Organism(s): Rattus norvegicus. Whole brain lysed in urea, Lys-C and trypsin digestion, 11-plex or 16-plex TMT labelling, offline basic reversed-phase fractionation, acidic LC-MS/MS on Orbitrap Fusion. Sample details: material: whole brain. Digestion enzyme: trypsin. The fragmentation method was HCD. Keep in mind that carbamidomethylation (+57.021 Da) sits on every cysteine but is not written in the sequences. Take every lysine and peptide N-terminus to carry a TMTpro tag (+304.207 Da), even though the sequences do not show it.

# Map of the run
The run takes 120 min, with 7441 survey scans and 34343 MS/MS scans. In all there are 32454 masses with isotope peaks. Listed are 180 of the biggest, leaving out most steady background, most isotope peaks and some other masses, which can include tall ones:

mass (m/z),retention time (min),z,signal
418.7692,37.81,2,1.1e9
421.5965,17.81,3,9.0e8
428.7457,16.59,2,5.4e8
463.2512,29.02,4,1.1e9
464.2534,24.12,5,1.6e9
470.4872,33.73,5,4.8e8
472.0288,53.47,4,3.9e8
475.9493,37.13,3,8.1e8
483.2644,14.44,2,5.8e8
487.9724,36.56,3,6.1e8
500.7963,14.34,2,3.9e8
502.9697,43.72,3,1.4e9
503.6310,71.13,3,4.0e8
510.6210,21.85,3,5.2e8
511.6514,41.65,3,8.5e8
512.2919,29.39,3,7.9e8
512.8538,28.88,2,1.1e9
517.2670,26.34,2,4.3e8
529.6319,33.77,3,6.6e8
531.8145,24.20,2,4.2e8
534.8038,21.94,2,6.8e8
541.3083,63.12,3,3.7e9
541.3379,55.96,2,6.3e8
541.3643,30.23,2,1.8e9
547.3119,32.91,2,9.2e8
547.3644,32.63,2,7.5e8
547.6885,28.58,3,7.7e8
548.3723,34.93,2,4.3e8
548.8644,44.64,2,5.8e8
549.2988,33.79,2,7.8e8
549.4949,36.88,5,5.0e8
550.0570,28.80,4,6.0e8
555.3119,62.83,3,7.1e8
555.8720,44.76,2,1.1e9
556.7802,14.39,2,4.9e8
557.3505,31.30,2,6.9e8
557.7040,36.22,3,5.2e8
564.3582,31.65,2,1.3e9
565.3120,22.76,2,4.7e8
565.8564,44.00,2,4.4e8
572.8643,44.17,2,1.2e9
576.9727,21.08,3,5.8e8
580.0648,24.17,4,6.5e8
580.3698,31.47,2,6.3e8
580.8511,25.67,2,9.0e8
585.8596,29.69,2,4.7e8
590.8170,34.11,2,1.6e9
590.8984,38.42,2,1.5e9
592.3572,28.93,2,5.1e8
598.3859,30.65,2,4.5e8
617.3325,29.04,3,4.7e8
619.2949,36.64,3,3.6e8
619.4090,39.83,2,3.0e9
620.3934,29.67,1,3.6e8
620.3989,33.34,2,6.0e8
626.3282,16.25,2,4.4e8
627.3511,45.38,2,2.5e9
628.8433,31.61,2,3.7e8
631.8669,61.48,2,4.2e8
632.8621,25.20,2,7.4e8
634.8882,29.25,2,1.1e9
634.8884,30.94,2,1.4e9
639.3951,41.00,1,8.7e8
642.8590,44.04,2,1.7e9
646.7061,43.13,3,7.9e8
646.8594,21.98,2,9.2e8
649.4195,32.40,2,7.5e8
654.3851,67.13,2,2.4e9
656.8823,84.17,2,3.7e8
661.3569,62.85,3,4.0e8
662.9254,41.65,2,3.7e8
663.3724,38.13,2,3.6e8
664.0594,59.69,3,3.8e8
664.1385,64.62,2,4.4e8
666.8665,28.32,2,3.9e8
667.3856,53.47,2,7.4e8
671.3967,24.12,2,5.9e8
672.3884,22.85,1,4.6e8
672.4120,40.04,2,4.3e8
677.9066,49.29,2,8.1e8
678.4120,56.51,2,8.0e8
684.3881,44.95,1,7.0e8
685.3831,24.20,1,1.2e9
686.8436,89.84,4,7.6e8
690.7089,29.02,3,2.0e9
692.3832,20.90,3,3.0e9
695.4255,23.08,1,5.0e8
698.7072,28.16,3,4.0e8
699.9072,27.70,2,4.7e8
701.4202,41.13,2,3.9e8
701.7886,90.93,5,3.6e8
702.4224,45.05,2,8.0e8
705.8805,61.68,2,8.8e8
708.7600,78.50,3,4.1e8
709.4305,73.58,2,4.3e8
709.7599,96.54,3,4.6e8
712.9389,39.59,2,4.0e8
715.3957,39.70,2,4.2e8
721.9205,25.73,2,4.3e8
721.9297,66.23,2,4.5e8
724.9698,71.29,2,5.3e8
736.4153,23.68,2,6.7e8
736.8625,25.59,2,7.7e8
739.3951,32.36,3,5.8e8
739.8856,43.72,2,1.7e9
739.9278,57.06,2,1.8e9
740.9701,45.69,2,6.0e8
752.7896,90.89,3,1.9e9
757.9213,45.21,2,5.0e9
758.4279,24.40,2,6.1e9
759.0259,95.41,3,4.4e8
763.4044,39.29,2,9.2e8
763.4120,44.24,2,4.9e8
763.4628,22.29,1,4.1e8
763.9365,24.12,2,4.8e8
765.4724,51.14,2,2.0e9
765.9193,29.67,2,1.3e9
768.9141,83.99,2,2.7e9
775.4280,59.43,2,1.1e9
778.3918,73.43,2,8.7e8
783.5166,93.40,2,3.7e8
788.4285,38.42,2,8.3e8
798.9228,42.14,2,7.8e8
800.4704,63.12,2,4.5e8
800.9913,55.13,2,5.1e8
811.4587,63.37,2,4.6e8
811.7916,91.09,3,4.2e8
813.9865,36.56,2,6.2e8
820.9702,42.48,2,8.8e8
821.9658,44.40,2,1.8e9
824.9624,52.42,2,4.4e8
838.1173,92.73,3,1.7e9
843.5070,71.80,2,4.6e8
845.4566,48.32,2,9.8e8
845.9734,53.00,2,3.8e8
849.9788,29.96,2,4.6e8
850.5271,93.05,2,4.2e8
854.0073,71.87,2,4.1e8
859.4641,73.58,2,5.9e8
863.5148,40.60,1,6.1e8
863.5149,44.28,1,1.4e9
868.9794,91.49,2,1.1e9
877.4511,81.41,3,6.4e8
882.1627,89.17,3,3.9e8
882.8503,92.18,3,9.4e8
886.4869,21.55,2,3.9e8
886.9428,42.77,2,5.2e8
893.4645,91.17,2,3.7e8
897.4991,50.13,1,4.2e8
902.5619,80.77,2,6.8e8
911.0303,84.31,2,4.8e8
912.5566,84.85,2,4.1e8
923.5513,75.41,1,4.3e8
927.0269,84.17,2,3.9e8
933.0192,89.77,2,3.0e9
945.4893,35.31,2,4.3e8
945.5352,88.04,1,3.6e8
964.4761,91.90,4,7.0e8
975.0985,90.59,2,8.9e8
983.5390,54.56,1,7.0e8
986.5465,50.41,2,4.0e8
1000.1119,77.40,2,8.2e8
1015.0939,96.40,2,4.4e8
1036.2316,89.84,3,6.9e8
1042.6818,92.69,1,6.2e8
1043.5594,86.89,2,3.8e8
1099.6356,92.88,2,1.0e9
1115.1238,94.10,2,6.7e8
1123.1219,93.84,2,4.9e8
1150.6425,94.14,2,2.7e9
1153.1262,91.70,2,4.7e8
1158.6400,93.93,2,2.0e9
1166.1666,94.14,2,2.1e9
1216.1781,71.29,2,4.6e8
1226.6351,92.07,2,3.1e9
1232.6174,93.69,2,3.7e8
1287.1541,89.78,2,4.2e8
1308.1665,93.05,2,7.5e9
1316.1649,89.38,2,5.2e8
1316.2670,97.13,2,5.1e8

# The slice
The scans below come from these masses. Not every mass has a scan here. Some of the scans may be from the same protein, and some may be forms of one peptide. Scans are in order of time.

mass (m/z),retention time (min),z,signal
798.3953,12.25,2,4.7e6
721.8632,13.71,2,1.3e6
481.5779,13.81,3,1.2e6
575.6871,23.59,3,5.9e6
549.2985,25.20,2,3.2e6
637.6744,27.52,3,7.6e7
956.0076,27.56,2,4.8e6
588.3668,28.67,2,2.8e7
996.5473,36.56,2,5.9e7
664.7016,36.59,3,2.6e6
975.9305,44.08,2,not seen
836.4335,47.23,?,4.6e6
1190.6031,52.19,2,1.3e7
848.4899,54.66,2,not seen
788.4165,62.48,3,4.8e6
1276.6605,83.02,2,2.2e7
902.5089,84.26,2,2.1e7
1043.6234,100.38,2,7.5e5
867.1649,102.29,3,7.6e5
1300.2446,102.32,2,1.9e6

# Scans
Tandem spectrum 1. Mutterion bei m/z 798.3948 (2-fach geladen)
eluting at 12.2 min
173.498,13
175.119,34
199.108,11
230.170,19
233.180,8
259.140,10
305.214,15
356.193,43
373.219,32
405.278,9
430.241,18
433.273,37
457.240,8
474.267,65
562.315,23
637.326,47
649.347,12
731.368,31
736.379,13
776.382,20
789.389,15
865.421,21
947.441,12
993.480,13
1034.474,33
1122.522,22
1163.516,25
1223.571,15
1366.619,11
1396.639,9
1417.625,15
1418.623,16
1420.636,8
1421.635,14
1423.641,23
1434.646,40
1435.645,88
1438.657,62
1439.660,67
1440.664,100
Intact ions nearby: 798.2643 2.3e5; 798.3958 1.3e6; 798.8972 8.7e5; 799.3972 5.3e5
Ion assignments: {"175.119": "y1", "373.219": "y3", "474.267": "y4", "731.368": "y6", "947.441": "y8", "1034.474": "y9", "1163.516": "y10", "433.273": "b1", "562.315": "b2", "649.347": "b3", "736.379": "b4", "865.421": "b5", "993.480": "b6", "1122.522": "b7", "1223.571": "b8", "259.140": "y2-17", "356.193": "y3-17", "457.240": "y4-17", "405.278": "a1", "789.389": "parent-18(2+)", "199.108": "TP internal", "305.214": "whole tag"}
Peptide call: QESSEQETPTR - 99%
From: Spectrin, beta, non-erythrocytic 4 (Sptbn4, A0A0G2K677)

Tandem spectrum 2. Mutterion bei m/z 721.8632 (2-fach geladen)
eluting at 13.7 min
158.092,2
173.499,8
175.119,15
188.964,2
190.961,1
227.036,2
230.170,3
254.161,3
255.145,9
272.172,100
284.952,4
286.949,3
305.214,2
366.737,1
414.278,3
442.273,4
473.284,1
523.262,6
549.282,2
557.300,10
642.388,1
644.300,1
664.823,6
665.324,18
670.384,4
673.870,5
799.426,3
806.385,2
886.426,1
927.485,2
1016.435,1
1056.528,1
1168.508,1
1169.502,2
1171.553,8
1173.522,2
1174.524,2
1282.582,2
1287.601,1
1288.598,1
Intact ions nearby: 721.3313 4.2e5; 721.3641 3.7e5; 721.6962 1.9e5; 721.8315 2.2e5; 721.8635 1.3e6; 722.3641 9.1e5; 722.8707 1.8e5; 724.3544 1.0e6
Ion assignments: {"175.119": "y1", "272.172": "y2", "644.300": "y5", "886.426": "y7", "442.273": "b1", "557.300": "b2", "670.384": "b3", "799.426": "b4", "927.485": "b5", "1056.528": "b6", "1171.553": "b7", "158.092": "y1-17", "254.161": "y2-18", "255.145": "y2-17", "414.278": "a1", "642.388": "a3", "305.214": "whole tag"}
Peptide call: HDIEQEDPR - 99%
From: Ankyrin repeat domain 13 family, member D (Predicted) (Ankrd13d, A6HYX0)

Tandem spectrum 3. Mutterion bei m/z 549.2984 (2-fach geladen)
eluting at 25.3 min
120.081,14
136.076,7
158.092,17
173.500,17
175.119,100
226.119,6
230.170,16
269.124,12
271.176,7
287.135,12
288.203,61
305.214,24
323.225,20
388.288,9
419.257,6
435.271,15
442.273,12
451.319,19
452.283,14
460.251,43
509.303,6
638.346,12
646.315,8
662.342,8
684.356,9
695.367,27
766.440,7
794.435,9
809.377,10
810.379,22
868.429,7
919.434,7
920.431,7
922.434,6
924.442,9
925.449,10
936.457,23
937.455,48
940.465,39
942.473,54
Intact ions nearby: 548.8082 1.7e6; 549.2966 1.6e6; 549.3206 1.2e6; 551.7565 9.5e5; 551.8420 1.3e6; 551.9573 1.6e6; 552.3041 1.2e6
Ion assignments: {"175.119": "y1", "460.251": "y4", "646.315": "y6", "452.283": "b1", "509.303": "b2", "638.346": "b3", "695.367": "b4", "794.435": "b5", "158.092": "y1-17", "287.135": "y2-17", "766.440": "a5", "120.081": "imm(F)", "305.214": "whole tag"}
Peptide call: FGEGVER - 98%
From: Myogenesis-regulating glycosidase (Myorg, A6IIV2)

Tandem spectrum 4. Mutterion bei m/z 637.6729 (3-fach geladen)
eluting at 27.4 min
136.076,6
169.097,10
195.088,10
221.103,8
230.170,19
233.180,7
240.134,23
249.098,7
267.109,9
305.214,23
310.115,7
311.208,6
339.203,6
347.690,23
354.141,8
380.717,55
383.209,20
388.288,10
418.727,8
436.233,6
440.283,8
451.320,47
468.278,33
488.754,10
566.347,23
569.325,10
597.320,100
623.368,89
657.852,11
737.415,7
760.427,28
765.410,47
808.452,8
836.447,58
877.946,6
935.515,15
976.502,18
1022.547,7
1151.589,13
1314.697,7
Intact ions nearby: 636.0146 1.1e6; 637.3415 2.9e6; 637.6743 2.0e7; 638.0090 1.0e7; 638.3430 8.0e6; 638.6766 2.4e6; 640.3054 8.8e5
Ion assignments: {"451.320": "y1", "566.347": "y2", "623.368": "y3", "760.427": "y4", "380.717": "y4(2+)", "976.502": "y6", "488.754": "y6(2+)", "1314.697": "y10", "657.852": "y10(2+)", "468.278": "b1", "597.320": "b2", "765.410": "b4", "836.447": "b5", "935.515": "b6", "1022.547": "b7", "1151.589": "b8", "436.233": "y5-18(2+)", "440.283": "a1", "569.325": "a2", "737.415": "a4", "808.452": "a5", "169.097": "PA internal", "195.088": "HG internal", "240.134": "PAA internal", "249.098": "EH-18 internal", "267.109": "EH internal", "310.115": "HGD internal", "339.203": "PAAV internal", "354.141": "SEH internal", "136.076": "imm(Y)", "305.214": "whole tag"}
Peptide call: YEPAAVSEHGDK - 99%
From: Sodium/potassium-transporting ATPase subunit alpha-1 (Atp1a1, P06685)

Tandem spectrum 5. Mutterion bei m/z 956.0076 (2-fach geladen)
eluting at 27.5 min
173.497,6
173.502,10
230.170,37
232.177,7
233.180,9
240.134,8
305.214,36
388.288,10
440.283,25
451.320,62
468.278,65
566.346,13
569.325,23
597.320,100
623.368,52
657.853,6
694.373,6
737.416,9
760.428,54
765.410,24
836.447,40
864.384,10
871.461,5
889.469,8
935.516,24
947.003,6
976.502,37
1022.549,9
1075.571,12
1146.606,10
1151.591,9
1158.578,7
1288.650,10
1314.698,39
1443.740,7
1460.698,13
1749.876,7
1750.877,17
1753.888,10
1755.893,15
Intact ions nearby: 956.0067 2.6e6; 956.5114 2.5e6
Same neutral mass as scan 4, at another charge and at about the same time. The peaks in common include scan 4's b8, y1, y2, y3, y4, y6, y10 and y10(2+).
Ion assignments: {"451.320": "y1", "566.346": "y2", "623.368": "y3", "760.428": "y4", "889.469": "y5", "976.502": "y6", "1075.571": "y7", "1146.606": "y8", "1314.698": "y10", "657.853": "y10(2+)", "1443.740": "y11", "468.278": "b1", "597.320": "b2", "694.373": "b3", "765.410": "b4", "836.447": "b5", "935.516": "b6", "1022.549": "b7", "1151.591": "b8", "1288.650": "b9", "1460.698": "b11", "871.461": "y5-18", "440.283": "a1", "569.325": "a2", "737.416": "a4", "947.003": "parent-18(2+)", "240.134": "PAA internal", "305.214": "whole tag"}
Peptide call: YEPAAVSEHGDK - 99%
From: Sodium/potassium-transporting ATPase subunit alpha-1 (Atp1a1, P06685)

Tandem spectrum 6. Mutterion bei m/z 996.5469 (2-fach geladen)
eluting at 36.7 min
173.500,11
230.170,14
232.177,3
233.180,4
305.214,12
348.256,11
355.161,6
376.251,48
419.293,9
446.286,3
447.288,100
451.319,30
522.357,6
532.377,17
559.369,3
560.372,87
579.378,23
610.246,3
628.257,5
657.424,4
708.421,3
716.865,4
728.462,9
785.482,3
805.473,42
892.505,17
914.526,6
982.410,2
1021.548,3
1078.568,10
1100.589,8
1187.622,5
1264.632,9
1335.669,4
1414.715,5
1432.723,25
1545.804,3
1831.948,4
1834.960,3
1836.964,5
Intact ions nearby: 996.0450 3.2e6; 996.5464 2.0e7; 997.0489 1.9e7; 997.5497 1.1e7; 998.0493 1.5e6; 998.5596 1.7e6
Ion assignments: {"451.319": "y1", "522.357": "y2", "579.378": "y3", "708.421": "y4", "805.473": "y5", "892.505": "y6", "1021.548": "y7", "1078.568": "y8", "1264.632": "y10", "1335.669": "y11", "1432.723": "y12", "716.865": "y12(2+)", "1545.804": "y13", "376.251": "b1", "447.288": "b2", "560.372": "b3", "657.424": "b4", "728.462": "b5", "785.482": "b6", "914.526": "b7", "1100.589": "b9", "1187.622": "b10", "1414.715": "y12-18", "348.256": "a1", "419.293": "a2", "532.377": "a3", "355.161": "PAGE internal", "305.214": "whole tag"}
Peptide call: AALPAGEGESPEGAK - 99%
From: Amphiphysin (Amph, O08838)

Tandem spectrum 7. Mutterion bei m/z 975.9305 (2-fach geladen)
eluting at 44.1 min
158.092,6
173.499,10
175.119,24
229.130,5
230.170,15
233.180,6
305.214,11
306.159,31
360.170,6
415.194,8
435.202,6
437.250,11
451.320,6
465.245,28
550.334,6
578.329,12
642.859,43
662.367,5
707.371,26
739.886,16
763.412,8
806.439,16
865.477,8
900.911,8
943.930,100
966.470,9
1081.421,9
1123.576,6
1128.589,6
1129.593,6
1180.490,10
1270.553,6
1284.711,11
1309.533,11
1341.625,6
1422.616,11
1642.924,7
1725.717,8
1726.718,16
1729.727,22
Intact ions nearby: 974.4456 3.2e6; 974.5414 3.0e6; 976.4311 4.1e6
Ion assignments: {"175.119": "y1", "306.159": "y2", "435.202": "y3", "465.245": "b1", "578.329": "b2", "707.371": "b3", "806.439": "b4", "966.470": "b5", "1270.553": "b8", "158.092": "y1-17", "1081.421": "y9-64", "1180.490": "y10-64", "1309.533": "y11-64", "1422.616": "y12-64", "437.250": "a1", "550.334": "a2", "943.930": "parent-64(2+)", "305.214": "whole tag"}
Peptide call: CIEVCCGSVM(+15.99)EMR - 99%
From: Sodium/potassium-transporting ATPase subunit alpha-1 (Atp1a1, P06685)

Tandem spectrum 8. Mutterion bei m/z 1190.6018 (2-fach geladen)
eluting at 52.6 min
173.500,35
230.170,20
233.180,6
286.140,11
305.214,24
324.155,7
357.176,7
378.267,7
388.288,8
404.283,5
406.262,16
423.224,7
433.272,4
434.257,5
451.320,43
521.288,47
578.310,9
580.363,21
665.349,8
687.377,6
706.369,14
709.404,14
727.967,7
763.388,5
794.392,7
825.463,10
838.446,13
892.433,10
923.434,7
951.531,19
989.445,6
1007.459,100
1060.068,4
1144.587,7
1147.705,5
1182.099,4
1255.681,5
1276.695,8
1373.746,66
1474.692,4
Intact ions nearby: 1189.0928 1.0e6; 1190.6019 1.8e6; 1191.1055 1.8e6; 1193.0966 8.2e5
Ion assignments: {"451.320": "y1", "580.363": "y2", "709.404": "y3", "838.446": "y4", "951.531": "y5", "1276.695": "y8", "1373.746": "y9", "687.377": "y9(2+)", "406.262": "b1", "521.288": "b2", "578.310": "b3", "706.369": "b4", "763.388": "b5", "892.433": "b6", "1007.459": "b7", "989.445": "b7-18", "378.267": "a1", "1182.099": "parent-17(2+)", "324.155": "PPE internal", "423.224": "PPEV internal", "665.349": "PPEVLE internal", "305.214": "whole tag"}
Peptide call: TDGQGEDPPEVLEEEK - 99%
From: Immunity-related GTPase Q (Irgq, A0ABK0M2S5)

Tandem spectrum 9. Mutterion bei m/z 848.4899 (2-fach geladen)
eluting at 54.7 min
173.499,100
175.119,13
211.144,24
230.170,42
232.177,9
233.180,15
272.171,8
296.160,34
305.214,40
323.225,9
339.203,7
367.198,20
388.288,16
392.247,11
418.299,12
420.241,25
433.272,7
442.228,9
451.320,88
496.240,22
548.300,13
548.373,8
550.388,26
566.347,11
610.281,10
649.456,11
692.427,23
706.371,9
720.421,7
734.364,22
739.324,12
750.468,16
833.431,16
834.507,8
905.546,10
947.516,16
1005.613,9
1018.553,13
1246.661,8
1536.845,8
Ion assignments: {"451.320": "y1", "566.347": "y2", "750.468": "y4", "420.241": "b1", "548.300": "b2", "734.364": "b4", "833.431": "b5", "392.247": "a1", "706.371": "a4", "305.214": "whole tag"}
Peptide call: DQGEVIALDK - 99%
From: NOL1/NOP2/Sun domain family, member 6 (Predicted) (Nsun6, F7ENF9)

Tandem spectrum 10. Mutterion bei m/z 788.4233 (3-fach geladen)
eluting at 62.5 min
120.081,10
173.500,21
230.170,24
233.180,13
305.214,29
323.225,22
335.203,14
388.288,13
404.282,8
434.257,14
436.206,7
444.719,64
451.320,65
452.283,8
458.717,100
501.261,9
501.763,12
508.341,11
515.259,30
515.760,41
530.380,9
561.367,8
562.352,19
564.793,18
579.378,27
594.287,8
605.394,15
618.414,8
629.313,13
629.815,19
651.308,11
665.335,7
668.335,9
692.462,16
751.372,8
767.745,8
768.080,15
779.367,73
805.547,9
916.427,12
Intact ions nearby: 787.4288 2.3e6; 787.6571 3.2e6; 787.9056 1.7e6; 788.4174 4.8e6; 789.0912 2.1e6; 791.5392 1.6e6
Ion assignments: {"451.320": "y1", "579.378": "y2", "692.462": "y3", "805.547": "y4", "434.257": "b1", "594.287": "b2", "651.308": "b3", "779.367": "b4", "916.427": "b5", "458.717": "b5(2+)", "515.259": "b6(2+)", "564.793": "b7(2+)", "629.313": "b8(2+)", "561.367": "y2-18", "562.352": "y2-17", "751.372": "a4", "305.214": "whole tag", "629.815": "b8(2+) iso1"}
Peptide call: ECGQHLVEADDLLQK - 99%
From: Spectrin, beta, non-erythrocytic 4 (Sptbn4, A0A0G2K677)

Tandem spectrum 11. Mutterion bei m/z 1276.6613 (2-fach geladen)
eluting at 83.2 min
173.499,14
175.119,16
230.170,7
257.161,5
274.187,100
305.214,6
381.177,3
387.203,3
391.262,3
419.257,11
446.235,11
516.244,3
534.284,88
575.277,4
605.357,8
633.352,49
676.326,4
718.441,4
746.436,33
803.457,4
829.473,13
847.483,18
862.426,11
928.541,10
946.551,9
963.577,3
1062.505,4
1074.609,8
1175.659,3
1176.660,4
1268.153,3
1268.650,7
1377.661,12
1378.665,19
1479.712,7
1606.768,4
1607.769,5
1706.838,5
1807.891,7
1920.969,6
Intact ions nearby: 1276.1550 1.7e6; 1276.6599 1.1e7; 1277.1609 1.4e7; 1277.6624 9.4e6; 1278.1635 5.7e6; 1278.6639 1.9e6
Ion assignments: {"175.119": "y1", "274.187": "y2", "446.235": "y4", "575.277": "y5", "676.326": "y6", "862.426": "y8", "1062.505": "y10", "1377.661": "y13", "1606.768": "y15", "419.257": "b1", "534.284": "b2", "633.352": "b3", "746.436": "b4", "847.483": "b5", "946.551": "b6", "1074.609": "b7", "1175.659": "b8", "257.161": "y2-17", "829.473": "b5-18", "928.541": "b6-18", "391.262": "a1", "605.357": "a3", "718.441": "a4", "1268.153": "parent-17(2+)", "387.203": "PAFA internal", "516.244": "PAFAE internal", "305.214": "whole tag", "1176.660": "b8 iso1", "1268.650": "parent-17(2+) iso1", "1378.665": "y13 iso1", "1607.769": "y15 iso1"}
Peptide call: NDVITVQTPAFAESVTEGDVR - 99%
From: Dihydrolipoyllysine-residue succinyltransferase component of 2-oxoglutarate dehydrogenase complex, mitochondrial (Dlst, Q01205)

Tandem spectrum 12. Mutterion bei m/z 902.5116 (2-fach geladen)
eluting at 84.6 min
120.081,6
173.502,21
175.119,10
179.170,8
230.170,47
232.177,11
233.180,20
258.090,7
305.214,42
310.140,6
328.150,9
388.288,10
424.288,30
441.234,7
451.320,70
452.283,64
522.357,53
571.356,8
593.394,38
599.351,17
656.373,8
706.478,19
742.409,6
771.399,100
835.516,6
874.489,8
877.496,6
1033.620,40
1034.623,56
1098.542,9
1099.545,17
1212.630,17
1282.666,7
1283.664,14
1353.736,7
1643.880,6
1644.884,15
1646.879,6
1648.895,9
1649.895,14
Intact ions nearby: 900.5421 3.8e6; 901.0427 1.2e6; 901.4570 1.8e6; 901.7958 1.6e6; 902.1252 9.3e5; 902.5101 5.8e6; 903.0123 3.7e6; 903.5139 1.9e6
Ion assignments: {"451.320": "y1", "522.357": "y2", "593.394": "y3", "706.478": "y4", "835.516": "y5", "1033.620": "y7", "452.283": "b1", "599.351": "b2", "656.373": "b3", "771.399": "b4", "1098.542": "b7", "1282.666": "b9", "424.288": "a1", "571.356": "a2", "310.140": "PTE-18 internal", "328.150": "PTE internal", "441.234": "PTEL internal", "120.081": "imm(F)", "305.214": "whole tag"}
Peptide call: FFGDPTELAAK - 99%
From: Spectrin, beta, non-erythrocytic 4 (Sptbn4, A0A0G2K677)

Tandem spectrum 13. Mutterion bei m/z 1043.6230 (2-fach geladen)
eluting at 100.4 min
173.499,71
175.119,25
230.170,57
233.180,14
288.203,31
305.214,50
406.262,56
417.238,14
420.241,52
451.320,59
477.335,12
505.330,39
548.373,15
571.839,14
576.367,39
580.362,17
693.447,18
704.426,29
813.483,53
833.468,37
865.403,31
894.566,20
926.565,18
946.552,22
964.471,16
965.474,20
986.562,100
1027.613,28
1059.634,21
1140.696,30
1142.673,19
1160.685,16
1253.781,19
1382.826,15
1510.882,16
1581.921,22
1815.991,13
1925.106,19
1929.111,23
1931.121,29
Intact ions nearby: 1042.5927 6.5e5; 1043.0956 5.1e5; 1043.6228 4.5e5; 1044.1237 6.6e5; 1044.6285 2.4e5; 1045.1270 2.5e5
Ion assignments: {"175.119": "y1", "288.203": "y2", "813.483": "y7", "926.565": "y8", "1027.613": "y9", "1140.696": "y10", "1253.781": "y11", "1382.826": "y12", "1510.882": "y13", "1581.921": "y14", "406.262": "b1", "505.330": "b2", "576.367": "b3", "704.426": "b4", "833.468": "b5", "946.552": "b6", "1059.634": "b7", "1160.685": "b8", "1142.673": "b8-18", "477.335": "a2", "548.373": "a3", "305.214": "whole tag"}
Peptide call: TVAQELLTLPSLVELR - 99%
From: ATP-binding cassette sub-family A member 7 (Abca7, Q7TNJ2)

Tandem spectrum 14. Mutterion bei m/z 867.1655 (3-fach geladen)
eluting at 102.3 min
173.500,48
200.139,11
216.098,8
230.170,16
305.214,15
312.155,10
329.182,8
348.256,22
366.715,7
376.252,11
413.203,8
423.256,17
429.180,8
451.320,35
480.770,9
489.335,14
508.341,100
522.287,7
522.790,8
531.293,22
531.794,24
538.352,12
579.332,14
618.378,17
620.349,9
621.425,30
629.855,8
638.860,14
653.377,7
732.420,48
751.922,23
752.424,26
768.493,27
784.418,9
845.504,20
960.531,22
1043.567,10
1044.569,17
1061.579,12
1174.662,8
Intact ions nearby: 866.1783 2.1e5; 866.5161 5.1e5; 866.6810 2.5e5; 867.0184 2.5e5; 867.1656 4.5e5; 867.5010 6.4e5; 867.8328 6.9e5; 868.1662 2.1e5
Ion assignments: {"451.320": "y1", "508.341": "y2", "621.425": "y3", "768.493": "y4", "376.252": "b1", "489.335": "b2", "618.378": "b3", "732.420": "b4", "845.504": "b5", "960.531": "b6", "1061.579": "b7", "1174.662": "b8", "1043.567": "b7-18", "348.256": "a1", "216.098": "TN internal", "329.182": "LTN internal", "305.214": "whole tag"}
Peptide call: AIENIDTLTNLESLFLGK - 99%
From: Protein phosphatase 1 regulatory subunit 7 (Ppp1r7, Q5HZV9)

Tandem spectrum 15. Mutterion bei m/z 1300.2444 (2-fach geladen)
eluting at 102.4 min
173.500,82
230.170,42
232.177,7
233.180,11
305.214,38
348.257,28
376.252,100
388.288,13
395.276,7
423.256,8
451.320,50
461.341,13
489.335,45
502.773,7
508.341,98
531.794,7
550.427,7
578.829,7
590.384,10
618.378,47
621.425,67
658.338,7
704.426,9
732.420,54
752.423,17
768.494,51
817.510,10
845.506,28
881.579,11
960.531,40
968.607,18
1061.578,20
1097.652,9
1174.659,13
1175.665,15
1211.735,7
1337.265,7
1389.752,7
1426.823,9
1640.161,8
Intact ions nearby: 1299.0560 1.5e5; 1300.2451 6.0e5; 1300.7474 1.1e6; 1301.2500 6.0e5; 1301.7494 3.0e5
Same neutral mass as scan 14, at another charge and at about the same time. The peaks in common include scan 14's b5, b6, b7, b8, y1, y2, y3 and y4.
Ion assignments: {"451.320": "y1", "508.341": "y2", "621.425": "y3", "768.494": "y4", "881.579": "y5", "968.607": "y6", "1097.652": "y7", "376.252": "b1", "489.335": "b2", "618.378": "b3", "732.420": "b4", "845.506": "b5", "960.531": "b6", "1061.578": "b7", "1174.659": "b8", "1389.752": "b10", "348.257": "a1", "461.341": "a2", "590.384": "a3", "704.426": "a4", "817.510": "a5", "305.214": "whole tag", "1175.665": "b8 iso1"}
Peptide call: AIENIDTLTNLESLFLGK - 99%
From: Protein phosphatase 1 regulatory subunit 7 (Ppp1r7, Q5HZV9)

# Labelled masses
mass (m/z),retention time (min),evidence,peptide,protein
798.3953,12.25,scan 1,QESSEQETPTR,Sptbn4
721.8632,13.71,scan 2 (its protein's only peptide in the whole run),HDIEQEDPR,Ankrd13d (rests on one peptide)
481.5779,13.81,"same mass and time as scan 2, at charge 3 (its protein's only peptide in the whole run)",HDIEQEDPR,Ankrd13d (rests on one peptide)
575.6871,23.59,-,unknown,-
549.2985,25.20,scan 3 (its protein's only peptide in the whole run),FGEGVER,Myorg (rests on one peptide)
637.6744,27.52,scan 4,YEPAAVSEHGDK,Atp1a1
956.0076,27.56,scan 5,YEPAAVSEHGDK,Atp1a1
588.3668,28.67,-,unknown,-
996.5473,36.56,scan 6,AALPAGEGESPEGAK,Amph
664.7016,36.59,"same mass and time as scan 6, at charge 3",AALPAGEGESPEGAK,Amph
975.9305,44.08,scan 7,CIEVCCGSVM(+15.99)EMR,Atp1a1
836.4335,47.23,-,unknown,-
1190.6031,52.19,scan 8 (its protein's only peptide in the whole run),TDGQGEDPPEVLEEEK,Irgq (rests on one peptide)
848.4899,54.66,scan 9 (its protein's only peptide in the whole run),DQGEVIALDK,Nsun6 (rests on one peptide)
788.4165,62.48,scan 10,ECGQHLVEADDLLQK,Sptbn4
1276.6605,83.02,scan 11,NDVITVQTPAFAESVTEGDVR,Dlst
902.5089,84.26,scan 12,FFGDPTELAAK,Sptbn4
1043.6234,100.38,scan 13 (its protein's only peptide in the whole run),TVAQELLTLPSLVELR,Abca7 (rests on one peptide)
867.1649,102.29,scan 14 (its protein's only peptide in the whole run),AIENIDTLTNLESLFLGK,Ppp1r7 (rests on one peptide)
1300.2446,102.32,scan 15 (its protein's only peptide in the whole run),AIENIDTLTNLESLFLGK,Ppp1r7 (rests on one peptide)

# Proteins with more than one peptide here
- Scans 1, 10 and 12: 3 peptides of Spectrin, beta, non-erythrocytic 4 (Sptbn4, A0A0G2K677). These scans cover residues 611-625, 2177-2187 and 2347-2357 of its 2609 residues.
- Scans 4, 5 and 7: 2 peptides of Sodium/potassium-transporting ATPase subunit alpha-1 (Atp1a1, P06685). These scans cover residues 10-21 and 459-471 of its 1023 residues.